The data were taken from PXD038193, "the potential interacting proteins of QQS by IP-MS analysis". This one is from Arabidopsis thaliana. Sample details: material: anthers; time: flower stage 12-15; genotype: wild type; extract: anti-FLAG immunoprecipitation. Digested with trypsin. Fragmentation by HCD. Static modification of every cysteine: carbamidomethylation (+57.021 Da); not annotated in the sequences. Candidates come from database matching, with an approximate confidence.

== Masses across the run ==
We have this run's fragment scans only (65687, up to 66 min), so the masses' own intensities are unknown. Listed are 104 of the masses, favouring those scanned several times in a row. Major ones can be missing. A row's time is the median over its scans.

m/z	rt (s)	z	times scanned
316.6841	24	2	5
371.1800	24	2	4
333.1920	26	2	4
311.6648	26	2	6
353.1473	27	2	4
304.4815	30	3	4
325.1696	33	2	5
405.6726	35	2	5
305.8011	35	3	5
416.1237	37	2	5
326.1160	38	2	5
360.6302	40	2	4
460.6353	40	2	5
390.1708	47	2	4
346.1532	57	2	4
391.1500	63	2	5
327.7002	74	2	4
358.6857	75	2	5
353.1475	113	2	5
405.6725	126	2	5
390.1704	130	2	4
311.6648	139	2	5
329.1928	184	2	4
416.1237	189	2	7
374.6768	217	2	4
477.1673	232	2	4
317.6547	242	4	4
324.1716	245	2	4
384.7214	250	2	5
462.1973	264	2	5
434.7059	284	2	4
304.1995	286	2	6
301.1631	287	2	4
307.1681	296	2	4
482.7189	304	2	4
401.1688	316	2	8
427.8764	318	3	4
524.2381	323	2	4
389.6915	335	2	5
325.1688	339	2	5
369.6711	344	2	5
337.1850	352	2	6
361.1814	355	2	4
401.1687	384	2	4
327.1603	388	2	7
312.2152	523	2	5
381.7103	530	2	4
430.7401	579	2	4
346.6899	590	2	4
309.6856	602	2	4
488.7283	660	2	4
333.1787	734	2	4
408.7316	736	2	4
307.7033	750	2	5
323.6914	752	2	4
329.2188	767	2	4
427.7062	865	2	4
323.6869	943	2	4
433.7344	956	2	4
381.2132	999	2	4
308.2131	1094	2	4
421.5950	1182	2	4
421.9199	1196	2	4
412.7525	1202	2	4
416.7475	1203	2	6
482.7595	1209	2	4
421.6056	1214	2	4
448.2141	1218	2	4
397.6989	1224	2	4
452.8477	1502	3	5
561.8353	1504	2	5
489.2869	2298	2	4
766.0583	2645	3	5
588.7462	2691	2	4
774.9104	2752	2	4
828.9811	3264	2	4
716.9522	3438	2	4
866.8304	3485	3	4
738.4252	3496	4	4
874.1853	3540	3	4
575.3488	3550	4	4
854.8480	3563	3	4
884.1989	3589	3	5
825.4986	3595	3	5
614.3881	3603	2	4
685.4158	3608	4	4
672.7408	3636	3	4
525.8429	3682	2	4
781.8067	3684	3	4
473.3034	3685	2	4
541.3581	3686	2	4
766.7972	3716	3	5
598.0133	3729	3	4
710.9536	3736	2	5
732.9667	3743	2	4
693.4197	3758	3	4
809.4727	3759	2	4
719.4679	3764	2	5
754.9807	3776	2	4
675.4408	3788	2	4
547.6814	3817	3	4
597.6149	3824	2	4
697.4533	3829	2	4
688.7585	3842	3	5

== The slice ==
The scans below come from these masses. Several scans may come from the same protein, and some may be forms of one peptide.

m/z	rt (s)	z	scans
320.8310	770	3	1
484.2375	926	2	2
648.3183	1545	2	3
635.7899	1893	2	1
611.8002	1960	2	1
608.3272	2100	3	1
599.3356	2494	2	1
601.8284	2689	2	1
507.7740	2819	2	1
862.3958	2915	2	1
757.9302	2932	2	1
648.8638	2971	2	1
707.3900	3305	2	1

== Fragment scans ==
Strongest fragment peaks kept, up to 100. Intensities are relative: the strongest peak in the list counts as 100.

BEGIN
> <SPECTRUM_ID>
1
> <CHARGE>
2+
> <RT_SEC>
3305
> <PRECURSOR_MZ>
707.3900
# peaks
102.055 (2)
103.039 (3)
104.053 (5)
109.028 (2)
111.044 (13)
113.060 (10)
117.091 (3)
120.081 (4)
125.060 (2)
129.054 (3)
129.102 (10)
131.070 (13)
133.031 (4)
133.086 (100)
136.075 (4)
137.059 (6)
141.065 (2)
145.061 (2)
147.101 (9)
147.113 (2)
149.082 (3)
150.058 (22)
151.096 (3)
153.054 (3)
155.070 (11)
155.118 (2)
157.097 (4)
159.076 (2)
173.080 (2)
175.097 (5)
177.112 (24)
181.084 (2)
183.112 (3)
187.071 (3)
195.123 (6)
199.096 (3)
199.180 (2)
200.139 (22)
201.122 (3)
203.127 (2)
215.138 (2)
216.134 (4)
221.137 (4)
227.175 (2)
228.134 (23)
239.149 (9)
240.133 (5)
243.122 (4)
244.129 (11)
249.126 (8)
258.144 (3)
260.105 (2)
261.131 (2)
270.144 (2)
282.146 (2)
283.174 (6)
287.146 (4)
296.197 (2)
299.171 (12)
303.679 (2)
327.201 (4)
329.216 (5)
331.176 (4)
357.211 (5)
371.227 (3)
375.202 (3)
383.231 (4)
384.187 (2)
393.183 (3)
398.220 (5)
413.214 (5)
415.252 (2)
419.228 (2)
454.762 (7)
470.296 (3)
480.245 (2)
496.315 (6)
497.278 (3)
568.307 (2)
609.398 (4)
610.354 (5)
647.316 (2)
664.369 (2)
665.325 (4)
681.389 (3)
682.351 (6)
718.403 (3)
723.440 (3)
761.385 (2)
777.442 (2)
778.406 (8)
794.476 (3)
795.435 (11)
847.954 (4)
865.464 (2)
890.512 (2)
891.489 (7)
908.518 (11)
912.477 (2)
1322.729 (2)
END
Peak annotations: Imm-M at 104.053, y1 at 150.058, a2 at 200.139, b2 at 228.134, internal LSG-H2O at 240.133, internal SGV at 244.129, y2 at 249.126, internal LSG at 258.144, internal PTA at 270.144, b3-NH3 at 282.146, b3 at 299.171, internal LSGV at 357.211, internal LLSG at 371.227, internal PTAL at 383.231, internal ANPT at 384.187, y4 at 393.183, b4 at 413.214, internal PTALL at 496.315, internal PTALLL at 609.398, b7-NH3 at 665.325, b7 at 682.351, b8-NH3 at 778.406, b8 at 795.435, b9-H2O at 890.512, b9-NH3 at 891.489, b9 at 908.518
ID: NLANPTALLLSGVM
Assignment confidence: 99%

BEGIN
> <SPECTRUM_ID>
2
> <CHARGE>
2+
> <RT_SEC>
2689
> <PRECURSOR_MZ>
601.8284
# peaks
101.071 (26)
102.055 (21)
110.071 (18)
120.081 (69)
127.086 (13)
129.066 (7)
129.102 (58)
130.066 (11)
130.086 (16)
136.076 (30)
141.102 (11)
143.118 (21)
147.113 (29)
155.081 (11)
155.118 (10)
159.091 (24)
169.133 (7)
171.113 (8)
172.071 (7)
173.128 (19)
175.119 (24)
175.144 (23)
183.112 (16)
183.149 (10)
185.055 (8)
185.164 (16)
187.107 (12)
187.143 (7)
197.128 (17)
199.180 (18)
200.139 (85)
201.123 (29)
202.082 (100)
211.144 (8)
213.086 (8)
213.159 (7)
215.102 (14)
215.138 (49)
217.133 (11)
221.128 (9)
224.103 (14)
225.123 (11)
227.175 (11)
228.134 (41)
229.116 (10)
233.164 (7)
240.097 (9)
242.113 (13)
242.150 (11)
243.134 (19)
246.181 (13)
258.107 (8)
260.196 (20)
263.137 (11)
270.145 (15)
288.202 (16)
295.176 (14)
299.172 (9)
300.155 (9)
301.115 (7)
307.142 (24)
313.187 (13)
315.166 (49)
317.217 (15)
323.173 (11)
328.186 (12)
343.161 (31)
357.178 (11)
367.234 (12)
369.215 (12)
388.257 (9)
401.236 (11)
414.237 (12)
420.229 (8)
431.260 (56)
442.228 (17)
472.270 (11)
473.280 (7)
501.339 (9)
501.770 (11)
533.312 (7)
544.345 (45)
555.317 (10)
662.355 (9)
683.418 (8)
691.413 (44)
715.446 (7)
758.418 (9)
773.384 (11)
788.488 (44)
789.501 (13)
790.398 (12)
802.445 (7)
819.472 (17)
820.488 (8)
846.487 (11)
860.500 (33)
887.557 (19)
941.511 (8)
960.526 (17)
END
Peak annotations: Imm-Q at 101.071, a1 at 102.055, y1-H2O at 129.102, y1-NH3 at 130.086, y1 at 147.113, a2 at 215.138, b2-H2O at 225.123, b2 at 243.134, b3 at 300.155, y2 at 307.142, y3 at 420.229, y4 at 533.312, y5 at 662.355, y6-NH3 at 773.384, y8 at 960.526
ID: ELGIQELICK
Assignment confidence: 90%

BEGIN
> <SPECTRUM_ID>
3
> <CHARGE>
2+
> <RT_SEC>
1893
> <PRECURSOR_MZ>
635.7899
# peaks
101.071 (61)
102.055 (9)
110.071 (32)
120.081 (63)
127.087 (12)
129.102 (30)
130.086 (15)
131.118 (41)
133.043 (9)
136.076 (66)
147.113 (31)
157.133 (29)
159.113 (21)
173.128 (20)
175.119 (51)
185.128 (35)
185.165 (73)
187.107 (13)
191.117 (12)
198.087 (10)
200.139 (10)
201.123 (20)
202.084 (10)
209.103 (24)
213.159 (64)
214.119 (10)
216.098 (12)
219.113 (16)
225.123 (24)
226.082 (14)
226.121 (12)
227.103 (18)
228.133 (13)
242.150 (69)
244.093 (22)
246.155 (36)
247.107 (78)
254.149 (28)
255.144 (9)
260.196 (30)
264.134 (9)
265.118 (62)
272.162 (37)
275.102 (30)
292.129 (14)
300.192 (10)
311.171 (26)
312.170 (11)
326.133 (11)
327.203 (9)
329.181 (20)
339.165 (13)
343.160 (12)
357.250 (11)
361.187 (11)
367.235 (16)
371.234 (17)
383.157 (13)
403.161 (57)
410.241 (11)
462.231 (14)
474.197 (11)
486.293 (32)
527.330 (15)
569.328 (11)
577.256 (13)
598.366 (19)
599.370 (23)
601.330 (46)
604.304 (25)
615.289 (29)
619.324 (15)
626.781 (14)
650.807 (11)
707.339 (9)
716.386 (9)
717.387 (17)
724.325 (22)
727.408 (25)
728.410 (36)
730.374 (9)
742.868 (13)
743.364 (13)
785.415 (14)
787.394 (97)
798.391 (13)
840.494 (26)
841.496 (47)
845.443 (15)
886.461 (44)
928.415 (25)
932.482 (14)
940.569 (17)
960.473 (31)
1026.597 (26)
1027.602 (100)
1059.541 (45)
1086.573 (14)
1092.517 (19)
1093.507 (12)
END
Peak annotations: a1 at 101.071, Imm-F at 120.081, y1 at 175.119, a2 at 216.098, b2-H2O at 226.082, b2 at 244.093, y2 at 246.155, b3-NH3 at 326.133, b3 at 343.160, b4-NH3 at 383.157, y4 at 462.231, y5 at 577.256, parent-H2O²⁺ at 626.781, y6 at 724.325, y8 at 928.415
ID: QDVGFFDTDAR
Assignment confidence: 99%
Likely interfering peptide: IQSVIEAGVVPR, charge 2, m/z 634.37; its peaks: b2 at 242.150, b3 at 329.181, y5 at 527.330, y6 at 598.366, y7 at 727.408, y8 at 840.494, y10 at 1026.597

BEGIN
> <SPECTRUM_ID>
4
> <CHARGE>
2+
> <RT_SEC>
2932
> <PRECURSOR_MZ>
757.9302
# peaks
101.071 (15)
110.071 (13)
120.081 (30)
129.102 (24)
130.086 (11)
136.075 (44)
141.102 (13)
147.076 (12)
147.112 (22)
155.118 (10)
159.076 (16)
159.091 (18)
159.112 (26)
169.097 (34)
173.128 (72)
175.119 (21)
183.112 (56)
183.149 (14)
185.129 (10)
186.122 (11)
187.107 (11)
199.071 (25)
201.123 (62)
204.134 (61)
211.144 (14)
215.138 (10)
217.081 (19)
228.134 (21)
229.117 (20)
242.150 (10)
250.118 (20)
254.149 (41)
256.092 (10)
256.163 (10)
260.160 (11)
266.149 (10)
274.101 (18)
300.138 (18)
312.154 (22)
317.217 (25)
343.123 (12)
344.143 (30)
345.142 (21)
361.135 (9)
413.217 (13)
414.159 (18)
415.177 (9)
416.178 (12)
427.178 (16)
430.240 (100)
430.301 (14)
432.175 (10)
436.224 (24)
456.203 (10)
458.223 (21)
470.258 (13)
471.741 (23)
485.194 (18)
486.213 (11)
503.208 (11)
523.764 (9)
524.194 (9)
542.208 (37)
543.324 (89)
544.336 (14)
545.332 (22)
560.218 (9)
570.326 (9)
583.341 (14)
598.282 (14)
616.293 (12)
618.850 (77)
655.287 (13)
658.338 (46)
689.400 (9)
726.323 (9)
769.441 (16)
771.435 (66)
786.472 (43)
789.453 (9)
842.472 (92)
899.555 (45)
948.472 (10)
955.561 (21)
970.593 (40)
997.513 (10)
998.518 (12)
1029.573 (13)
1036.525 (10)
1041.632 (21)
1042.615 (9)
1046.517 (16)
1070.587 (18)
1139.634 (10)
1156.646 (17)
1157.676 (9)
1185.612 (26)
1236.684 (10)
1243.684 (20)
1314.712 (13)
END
Peak annotations: Imm-Q at 101.071, y1-H2O at 129.102, y1-NH3 at 130.086, y1 at 147.112, a2 at 173.128, b2-H2O at 183.112, y2-H2O at 186.122, y2-NH3 at 187.107, b2 at 201.123, y2 at 204.134, b3-H2O at 254.149, internal ASD-H2O at 256.092, internal AAI at 256.163, internal ASD at 274.101, y3 at 317.217, internal ASDA at 345.142, internal SASD at 361.135, y4 at 430.301, b5-H2O at 456.203, internal IQLD at 470.258, y5 at 545.332, b7-H2O at 598.282, b7 at 616.293, y7-NH3 at 769.441, y7 at 786.472, y8 at 899.555, y9 at 970.593, y10 at 1041.632, y11-NH3 at 1139.634, y11 at 1156.646, y12 at 1243.684, y13 at 1314.712
ID: LSASDAAIQLDLIGK
Assignment confidence: 90%

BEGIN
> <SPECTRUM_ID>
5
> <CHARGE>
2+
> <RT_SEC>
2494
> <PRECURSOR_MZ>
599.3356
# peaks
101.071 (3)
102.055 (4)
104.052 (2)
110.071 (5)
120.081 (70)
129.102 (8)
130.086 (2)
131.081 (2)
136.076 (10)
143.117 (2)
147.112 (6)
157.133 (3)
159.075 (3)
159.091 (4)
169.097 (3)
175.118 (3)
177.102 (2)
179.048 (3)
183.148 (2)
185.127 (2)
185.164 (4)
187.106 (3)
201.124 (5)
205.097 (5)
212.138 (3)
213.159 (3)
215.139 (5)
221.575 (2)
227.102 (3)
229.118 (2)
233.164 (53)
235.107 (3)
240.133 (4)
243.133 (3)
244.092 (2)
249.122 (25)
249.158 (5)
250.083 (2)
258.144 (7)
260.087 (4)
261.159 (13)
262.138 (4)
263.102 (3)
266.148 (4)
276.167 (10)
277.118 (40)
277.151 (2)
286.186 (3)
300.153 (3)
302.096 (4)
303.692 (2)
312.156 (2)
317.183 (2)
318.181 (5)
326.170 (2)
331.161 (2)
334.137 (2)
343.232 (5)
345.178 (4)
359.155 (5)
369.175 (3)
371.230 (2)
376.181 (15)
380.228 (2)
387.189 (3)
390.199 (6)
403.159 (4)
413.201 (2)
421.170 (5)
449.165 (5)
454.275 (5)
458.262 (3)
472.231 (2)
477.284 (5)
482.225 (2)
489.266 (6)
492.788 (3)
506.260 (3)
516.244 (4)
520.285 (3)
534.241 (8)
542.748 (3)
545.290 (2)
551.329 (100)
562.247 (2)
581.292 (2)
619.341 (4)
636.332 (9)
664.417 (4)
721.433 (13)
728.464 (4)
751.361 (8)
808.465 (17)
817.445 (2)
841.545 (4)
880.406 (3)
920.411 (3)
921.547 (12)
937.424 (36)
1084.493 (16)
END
Peak annotations: nothing assigned
ID: none found
Seems to contain ions of: IFGEDFLNDK, charge 2, m/z 599.29; its peaks: y1 at 147.112, b2 at 261.159, y2 at 262.138, b3 at 318.181, y3 at 376.181, y4 at 489.266, b5 at 562.247, y5 at 636.332, y6 at 751.361, y7 at 880.406, y8 at 937.424, y9 at 1084.493

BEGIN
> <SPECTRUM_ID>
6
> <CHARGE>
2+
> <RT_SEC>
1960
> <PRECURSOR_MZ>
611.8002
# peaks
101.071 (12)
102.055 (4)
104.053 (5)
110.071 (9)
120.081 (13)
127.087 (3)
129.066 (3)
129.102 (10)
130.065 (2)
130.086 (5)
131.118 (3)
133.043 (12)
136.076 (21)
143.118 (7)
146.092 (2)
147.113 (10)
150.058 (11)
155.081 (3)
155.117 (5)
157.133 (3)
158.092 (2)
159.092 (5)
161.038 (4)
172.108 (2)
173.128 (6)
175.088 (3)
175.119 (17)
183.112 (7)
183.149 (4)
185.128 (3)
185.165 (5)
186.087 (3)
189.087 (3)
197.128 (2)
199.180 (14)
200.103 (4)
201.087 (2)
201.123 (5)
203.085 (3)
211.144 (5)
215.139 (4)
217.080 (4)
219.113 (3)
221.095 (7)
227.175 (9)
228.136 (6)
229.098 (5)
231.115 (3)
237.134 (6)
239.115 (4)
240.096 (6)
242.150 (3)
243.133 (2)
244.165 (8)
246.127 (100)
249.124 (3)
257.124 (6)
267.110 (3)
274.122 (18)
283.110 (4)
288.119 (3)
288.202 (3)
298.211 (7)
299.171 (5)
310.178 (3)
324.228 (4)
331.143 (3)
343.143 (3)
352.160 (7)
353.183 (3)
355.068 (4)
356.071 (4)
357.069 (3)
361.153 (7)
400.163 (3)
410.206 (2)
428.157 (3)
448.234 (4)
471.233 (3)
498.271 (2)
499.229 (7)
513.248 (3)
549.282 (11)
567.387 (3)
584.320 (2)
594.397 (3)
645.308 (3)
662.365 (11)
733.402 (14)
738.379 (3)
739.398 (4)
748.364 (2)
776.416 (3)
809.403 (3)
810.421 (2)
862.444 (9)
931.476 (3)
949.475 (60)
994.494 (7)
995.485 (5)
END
Peak annotations: Imm-E at 102.055, a1 at 133.043, internal AL-CO at 157.133, y1-NH3 at 158.092, internal IS-CO at 173.128, y1 at 175.119, internal IS-H2O at 183.112, internal AL at 185.128, internal SE-CO at 189.087, internal LT-H2O at 197.128, internal EA at 201.087, internal IS at 201.123, internal LT at 215.139, internal SE at 217.080, a2 at 246.127, b2 at 274.122, internal SEA at 288.119, y2 at 288.202, b3-H2O at 343.143, b3 at 361.153, y3 at 448.234, y4 at 549.282, y5 at 662.365, y6 at 733.402, y7 at 862.444, y8 at 949.475
ID: CISEALTCLR
Assignment confidence: 99%

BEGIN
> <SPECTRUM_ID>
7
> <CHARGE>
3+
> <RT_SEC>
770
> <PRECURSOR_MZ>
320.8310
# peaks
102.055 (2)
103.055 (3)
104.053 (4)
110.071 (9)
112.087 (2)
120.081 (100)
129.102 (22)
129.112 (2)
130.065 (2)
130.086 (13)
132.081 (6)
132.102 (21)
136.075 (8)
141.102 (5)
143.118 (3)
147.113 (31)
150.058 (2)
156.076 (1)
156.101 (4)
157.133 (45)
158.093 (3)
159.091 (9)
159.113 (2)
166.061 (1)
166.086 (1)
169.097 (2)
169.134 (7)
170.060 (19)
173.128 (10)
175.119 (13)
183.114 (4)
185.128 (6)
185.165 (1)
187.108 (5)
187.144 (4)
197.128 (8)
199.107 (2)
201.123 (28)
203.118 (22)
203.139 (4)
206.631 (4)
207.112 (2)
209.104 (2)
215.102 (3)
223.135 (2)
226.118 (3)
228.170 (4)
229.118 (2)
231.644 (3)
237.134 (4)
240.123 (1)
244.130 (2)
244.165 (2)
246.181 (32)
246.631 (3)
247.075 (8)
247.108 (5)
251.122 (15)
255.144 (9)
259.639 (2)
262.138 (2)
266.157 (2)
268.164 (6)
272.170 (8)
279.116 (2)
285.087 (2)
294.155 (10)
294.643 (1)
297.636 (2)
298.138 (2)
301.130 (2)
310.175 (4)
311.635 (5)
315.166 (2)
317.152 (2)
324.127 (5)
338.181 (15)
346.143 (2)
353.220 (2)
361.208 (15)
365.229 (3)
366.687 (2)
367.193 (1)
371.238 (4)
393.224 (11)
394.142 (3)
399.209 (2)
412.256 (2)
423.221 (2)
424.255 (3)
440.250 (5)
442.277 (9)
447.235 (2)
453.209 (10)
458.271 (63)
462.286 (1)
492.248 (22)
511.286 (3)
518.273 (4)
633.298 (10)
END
Peak annotations: Imm-H at 110.071, y1-H2O at 129.102, y1-NH3 at 130.086, Imm-Y at 136.075, y1 at 147.113, a2 at 201.123, b2 at 229.118, y4²⁺ at 259.639, y2 at 310.175, y5²⁺ at 317.152, y6²⁺ at 366.687, y3 at 447.235, y4 at 518.273, y5 at 633.298
ID: DIVDAHYK
Assignment confidence: 99%

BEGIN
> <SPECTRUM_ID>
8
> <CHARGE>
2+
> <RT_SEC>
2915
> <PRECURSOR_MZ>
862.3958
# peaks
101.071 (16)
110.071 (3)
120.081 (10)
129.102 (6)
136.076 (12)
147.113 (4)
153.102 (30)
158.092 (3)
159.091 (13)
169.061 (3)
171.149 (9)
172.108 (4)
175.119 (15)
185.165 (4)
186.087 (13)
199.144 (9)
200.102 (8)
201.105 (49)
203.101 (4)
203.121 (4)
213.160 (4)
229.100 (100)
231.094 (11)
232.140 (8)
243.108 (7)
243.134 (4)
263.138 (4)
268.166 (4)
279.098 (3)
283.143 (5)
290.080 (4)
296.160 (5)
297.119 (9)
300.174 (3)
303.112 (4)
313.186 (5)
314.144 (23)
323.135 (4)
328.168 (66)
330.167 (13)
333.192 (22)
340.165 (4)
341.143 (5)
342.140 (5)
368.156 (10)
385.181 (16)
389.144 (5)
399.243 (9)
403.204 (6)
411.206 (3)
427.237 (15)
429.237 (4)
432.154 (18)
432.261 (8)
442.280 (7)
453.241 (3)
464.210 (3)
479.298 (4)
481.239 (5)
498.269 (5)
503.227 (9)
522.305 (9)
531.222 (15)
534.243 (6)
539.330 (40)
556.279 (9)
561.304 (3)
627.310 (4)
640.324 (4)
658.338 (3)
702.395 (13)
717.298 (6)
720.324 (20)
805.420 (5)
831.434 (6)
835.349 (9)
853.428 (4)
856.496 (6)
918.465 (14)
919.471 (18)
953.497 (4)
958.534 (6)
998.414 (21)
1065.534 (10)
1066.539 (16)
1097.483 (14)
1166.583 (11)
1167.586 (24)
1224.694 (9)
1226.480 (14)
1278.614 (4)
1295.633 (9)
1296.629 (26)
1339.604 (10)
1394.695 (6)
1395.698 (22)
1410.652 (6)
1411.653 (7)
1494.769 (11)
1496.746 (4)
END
Peak annotations: Imm-Q at 101.071, Imm-Y at 136.076, a2 at 158.092, Imm-W at 159.091, b2-NH3 at 169.061, y1 at 175.119, b2 at 186.087, b3-NH3 at 297.119, internal QAL at 313.186, b3 at 314.144, b4-NH3 at 368.156, b4 at 385.181, y3 at 403.204, b5-NH3 at 481.239, b5 at 498.269, y4 at 534.243, b6 at 627.310, y5 at 720.324, y6 at 835.349, y7 at 998.414, y8 at 1097.483, y10 at 1339.604, y11 at 1410.652, y11 iso1 at 1411.653
ID: ANQALEVYDWMNNR
Assignment confidence: 99%

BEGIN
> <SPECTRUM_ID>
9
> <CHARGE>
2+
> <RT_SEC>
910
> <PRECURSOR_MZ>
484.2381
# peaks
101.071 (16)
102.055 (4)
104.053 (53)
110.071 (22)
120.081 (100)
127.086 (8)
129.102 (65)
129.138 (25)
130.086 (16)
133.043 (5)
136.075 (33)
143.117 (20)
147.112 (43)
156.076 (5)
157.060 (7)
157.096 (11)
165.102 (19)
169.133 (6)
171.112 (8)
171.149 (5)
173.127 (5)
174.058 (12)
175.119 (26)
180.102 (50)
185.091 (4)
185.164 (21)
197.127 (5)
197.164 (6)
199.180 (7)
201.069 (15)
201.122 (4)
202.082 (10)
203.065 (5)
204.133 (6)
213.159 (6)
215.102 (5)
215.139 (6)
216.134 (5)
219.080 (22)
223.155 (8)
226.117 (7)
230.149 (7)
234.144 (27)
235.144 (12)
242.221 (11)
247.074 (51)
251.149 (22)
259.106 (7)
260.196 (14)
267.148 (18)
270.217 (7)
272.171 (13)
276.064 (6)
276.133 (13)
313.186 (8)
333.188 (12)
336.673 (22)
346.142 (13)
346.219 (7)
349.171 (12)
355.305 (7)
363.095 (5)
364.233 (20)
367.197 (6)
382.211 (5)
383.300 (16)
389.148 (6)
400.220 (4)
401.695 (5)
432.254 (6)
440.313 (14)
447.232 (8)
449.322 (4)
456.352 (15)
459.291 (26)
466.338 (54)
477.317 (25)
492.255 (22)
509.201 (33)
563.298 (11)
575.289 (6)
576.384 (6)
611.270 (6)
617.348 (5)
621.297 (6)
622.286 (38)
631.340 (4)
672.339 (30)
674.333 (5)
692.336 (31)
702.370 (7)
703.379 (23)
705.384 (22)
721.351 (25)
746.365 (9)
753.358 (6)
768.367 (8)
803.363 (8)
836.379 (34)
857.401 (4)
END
Peak annotations: Imm-Q at 101.071, Imm-E at 102.055, Imm-M at 104.053, Imm-F at 120.081, y1 at 175.119, b2-NH3 at 259.106, b2 at 276.133, y3 at 333.188, y7-H2O²⁺ at 401.695, y4 at 432.254, y5 at 563.298, y6-H2O at 674.333, y6 at 692.336, y7-NH3 at 803.363
ID: FQEMVGTR
Assignment confidence: 99%
Likely interfering peptide: MDVLCDSK, charge 2, m/z 484.21; its peaks: y1 at 147.112, y2 at 234.144, b2 at 247.074, b3 at 346.142, y3 at 349.171, y4 at 509.201, y5 at 622.286, y6 at 721.351, y7 at 836.379

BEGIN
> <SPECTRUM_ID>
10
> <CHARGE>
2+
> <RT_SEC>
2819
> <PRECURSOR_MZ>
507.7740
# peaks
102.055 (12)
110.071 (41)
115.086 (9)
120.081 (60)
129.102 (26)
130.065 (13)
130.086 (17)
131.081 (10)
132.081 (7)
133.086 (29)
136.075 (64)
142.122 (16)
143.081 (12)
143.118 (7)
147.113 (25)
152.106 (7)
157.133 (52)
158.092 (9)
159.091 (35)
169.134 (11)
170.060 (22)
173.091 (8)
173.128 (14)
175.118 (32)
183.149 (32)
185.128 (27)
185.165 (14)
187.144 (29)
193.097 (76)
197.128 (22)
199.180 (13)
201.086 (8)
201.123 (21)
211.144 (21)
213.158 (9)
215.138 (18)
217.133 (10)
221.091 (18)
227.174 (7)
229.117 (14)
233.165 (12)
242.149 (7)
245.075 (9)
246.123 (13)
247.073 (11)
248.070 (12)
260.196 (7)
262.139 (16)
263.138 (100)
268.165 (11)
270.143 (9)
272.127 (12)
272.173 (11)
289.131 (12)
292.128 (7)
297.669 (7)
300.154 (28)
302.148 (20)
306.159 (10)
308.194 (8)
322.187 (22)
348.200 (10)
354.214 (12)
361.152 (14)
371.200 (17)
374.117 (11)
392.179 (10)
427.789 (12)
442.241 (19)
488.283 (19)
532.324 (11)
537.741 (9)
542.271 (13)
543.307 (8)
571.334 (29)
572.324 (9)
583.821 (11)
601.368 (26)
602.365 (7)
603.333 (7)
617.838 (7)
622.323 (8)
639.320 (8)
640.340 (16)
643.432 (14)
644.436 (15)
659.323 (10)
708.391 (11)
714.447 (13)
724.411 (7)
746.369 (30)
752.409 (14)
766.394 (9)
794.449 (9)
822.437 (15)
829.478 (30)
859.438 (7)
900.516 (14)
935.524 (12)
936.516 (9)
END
Peak annotations: Imm-H at 110.071, Imm-F at 120.081, Imm-Y at 136.075, a2 at 193.097, b2 at 221.091, y2 at 263.138, b3 at 292.128, internal PLP at 308.194, internal ALH at 322.187, internal LHP at 348.200, b5 at 542.271, b6 at 639.320, a7 at 724.411, b7 at 752.409, y7 at 794.449
ID: GYALHPLPF
Assignment confidence: 35%
Other possibilities: none of these 65%

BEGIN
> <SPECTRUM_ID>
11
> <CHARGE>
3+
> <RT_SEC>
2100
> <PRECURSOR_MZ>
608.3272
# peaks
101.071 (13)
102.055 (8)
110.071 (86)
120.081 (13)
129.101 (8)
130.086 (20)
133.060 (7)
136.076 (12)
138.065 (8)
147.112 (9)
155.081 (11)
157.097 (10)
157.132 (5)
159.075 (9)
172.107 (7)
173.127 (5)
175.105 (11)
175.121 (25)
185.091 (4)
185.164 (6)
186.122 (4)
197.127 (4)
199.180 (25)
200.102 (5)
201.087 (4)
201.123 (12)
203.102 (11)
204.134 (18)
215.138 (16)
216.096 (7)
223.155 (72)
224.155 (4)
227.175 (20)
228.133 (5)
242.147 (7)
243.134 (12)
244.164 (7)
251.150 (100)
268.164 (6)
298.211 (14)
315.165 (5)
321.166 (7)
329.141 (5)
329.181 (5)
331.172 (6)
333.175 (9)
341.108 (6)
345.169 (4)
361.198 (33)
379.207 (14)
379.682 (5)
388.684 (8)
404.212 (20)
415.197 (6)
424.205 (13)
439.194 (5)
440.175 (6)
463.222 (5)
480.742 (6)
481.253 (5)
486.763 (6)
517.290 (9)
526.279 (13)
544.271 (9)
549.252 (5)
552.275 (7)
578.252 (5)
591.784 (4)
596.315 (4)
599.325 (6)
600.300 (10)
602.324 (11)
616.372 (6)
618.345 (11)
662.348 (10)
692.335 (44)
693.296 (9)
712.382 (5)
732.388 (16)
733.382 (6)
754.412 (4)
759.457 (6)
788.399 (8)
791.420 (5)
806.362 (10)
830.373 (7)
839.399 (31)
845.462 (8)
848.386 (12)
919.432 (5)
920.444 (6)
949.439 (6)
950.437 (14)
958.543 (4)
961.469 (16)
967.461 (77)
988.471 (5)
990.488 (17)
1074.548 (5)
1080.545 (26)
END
Peak annotations: a1 at 101.071, Imm-E at 102.055, Imm-H at 110.071, y1-H2O at 129.101, y1-NH3 at 130.086, y1 at 147.112, a2 at 172.107, y2-H2O at 186.122, b2 at 200.102, y2 at 204.134, internal AII at 298.211, y3-H2O at 315.165, b3 at 329.141, internal INT at 329.181, y3 at 333.175, b6-H2O²⁺ at 345.169, internal QIH at 379.207, b7-H2O²⁺ at 388.684, y4 at 404.212, b8-H2O²⁺ at 424.205, b4-H2O at 439.194, b4-NH3 at 440.175, b9-H2O²⁺ at 480.742, y5 at 517.290, b5-H2O at 552.275, parent-H2O³⁺ at 602.324, y6 at 618.345, y7 at 732.388, y8 at 845.462, b8-NH3 at 848.386, y9 at 958.543, b9-NH3 at 961.469, b10-NH3 at 1074.548
ID: QAEQIHSAIINTIAEGK
Assignment confidence: 99%

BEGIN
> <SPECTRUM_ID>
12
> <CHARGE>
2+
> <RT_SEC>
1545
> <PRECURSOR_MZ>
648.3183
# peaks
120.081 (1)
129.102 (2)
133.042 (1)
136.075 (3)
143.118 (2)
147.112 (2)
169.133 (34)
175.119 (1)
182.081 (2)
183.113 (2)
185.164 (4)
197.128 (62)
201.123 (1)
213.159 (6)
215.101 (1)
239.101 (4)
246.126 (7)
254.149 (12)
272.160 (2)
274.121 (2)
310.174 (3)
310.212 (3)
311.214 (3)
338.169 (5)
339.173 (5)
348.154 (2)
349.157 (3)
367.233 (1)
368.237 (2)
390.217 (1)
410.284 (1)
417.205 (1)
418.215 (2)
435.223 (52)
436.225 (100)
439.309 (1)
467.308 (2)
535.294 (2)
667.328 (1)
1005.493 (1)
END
Peak annotations: y1-H2O at 129.102, a1 at 133.042, Imm-Y at 136.075, y1 at 147.112, a2 at 246.126, b2 at 274.121, y2 at 310.174, y5 at 667.328, y8-NH3 at 1005.493
ID: CLQQVDIEYK
Assignment confidence: 90%

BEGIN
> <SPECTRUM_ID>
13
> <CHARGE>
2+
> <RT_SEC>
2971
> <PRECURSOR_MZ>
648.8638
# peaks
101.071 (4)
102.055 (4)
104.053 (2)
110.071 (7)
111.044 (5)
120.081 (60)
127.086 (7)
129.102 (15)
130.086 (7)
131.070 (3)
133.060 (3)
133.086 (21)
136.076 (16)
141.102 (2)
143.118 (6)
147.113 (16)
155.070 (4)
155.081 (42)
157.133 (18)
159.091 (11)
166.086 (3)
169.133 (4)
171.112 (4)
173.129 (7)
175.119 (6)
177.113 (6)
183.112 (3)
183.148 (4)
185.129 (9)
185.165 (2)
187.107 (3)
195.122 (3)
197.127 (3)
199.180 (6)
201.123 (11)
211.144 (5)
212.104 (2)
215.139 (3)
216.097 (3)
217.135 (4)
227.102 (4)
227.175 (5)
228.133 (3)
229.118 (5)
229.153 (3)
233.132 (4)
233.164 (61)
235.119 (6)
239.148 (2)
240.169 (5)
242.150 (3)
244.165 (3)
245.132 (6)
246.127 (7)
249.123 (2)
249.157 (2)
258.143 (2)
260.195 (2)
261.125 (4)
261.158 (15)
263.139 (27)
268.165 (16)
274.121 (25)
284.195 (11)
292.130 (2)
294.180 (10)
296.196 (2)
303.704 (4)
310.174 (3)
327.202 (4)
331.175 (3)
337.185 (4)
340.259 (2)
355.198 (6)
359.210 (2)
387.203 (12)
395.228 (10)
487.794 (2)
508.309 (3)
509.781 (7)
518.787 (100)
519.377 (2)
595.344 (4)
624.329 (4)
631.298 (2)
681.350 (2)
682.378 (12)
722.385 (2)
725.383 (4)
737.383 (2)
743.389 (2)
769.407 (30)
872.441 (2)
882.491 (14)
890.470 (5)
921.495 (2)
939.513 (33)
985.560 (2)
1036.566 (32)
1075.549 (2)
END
Peak annotations: Imm-F at 120.081, internal PG-CO at 127.086, y1-H2O at 129.102, y1-NH3 at 130.086, internal GL-CO at 143.118, y1 at 147.113, internal PG at 155.081, internal GL at 171.112, internal LS-CO at 173.129, internal LS-H2O at 183.112, internal IT-H2O at 197.127, internal LS at 201.123, internal IT at 215.139, a2 at 233.164, internal TF at 249.123, internal GLS at 258.143, b2 at 261.158, internal PGL at 268.165, y2 at 294.180, internal PGLS at 355.198, y3 at 395.228, y4 at 508.309, y10-H2O²⁺ at 509.781, y10²⁺ at 518.787, y5 at 595.344, y6 at 682.378, y7 at 769.407, y8 at 882.491, y9-H2O at 921.495, y9 at 939.513, y10 at 1036.566
ID: LFPGLSSSITFK
Assignment confidence: 99%

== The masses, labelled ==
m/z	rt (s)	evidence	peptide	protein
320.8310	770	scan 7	DIVDAHYK	GLN1-3 (or a close relative)
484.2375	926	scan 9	FQEMVGTR	ABCB19
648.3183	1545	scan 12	CLQQVDIEYK	AHP3 (or a close relative)
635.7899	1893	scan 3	QDVGFFDTDAR	ABCB19
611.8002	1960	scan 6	CISEALTCLR	At1g02150
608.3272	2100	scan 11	QAEQIHSAIINTIAEGK	adenosine kinase (A0A7G2F5E9) (or a close relative)
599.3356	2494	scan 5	no label	-
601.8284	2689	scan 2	ELGIQELICK	PKL
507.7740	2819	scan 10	GYALHPLPF (only a guess)	At1g02150, if the peptide is right
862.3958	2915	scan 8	ANQALEVYDWMNNR	At1g02150
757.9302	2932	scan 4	LSASDAAIQLDLIGK	At1g02150
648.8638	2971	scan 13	LFPGLSSSITFK	CRTISO
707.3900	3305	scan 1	NLANPTALLLSGVM	adenosine kinase (A0A7G2F5E9) (or a close relative)

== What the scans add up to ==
- Scans 1 and 11: 2 peptides of adenosine kinase (AT9943_LOCUS18202, A0A7G2F5E9). These scans cover residues 308-321 and 331-347 of its 700 residues. Each could also come from a close relative.
- Scans 3 and 9: 2 peptides of ABC transporter B family member 19 (ABCB19, Q9LJX0). These scans cover residues 130-140 and 601-608 of its 1252 residues.
- Scans 4, 6 and 8: 3 peptides of Pentatricopeptide repeat-containing protein At1g02150 (At1g02150, Q8LPS6). These scans cover residues 115-128, 134-148 and 430-439 of its 524 residues. Scan 10 may belong here too.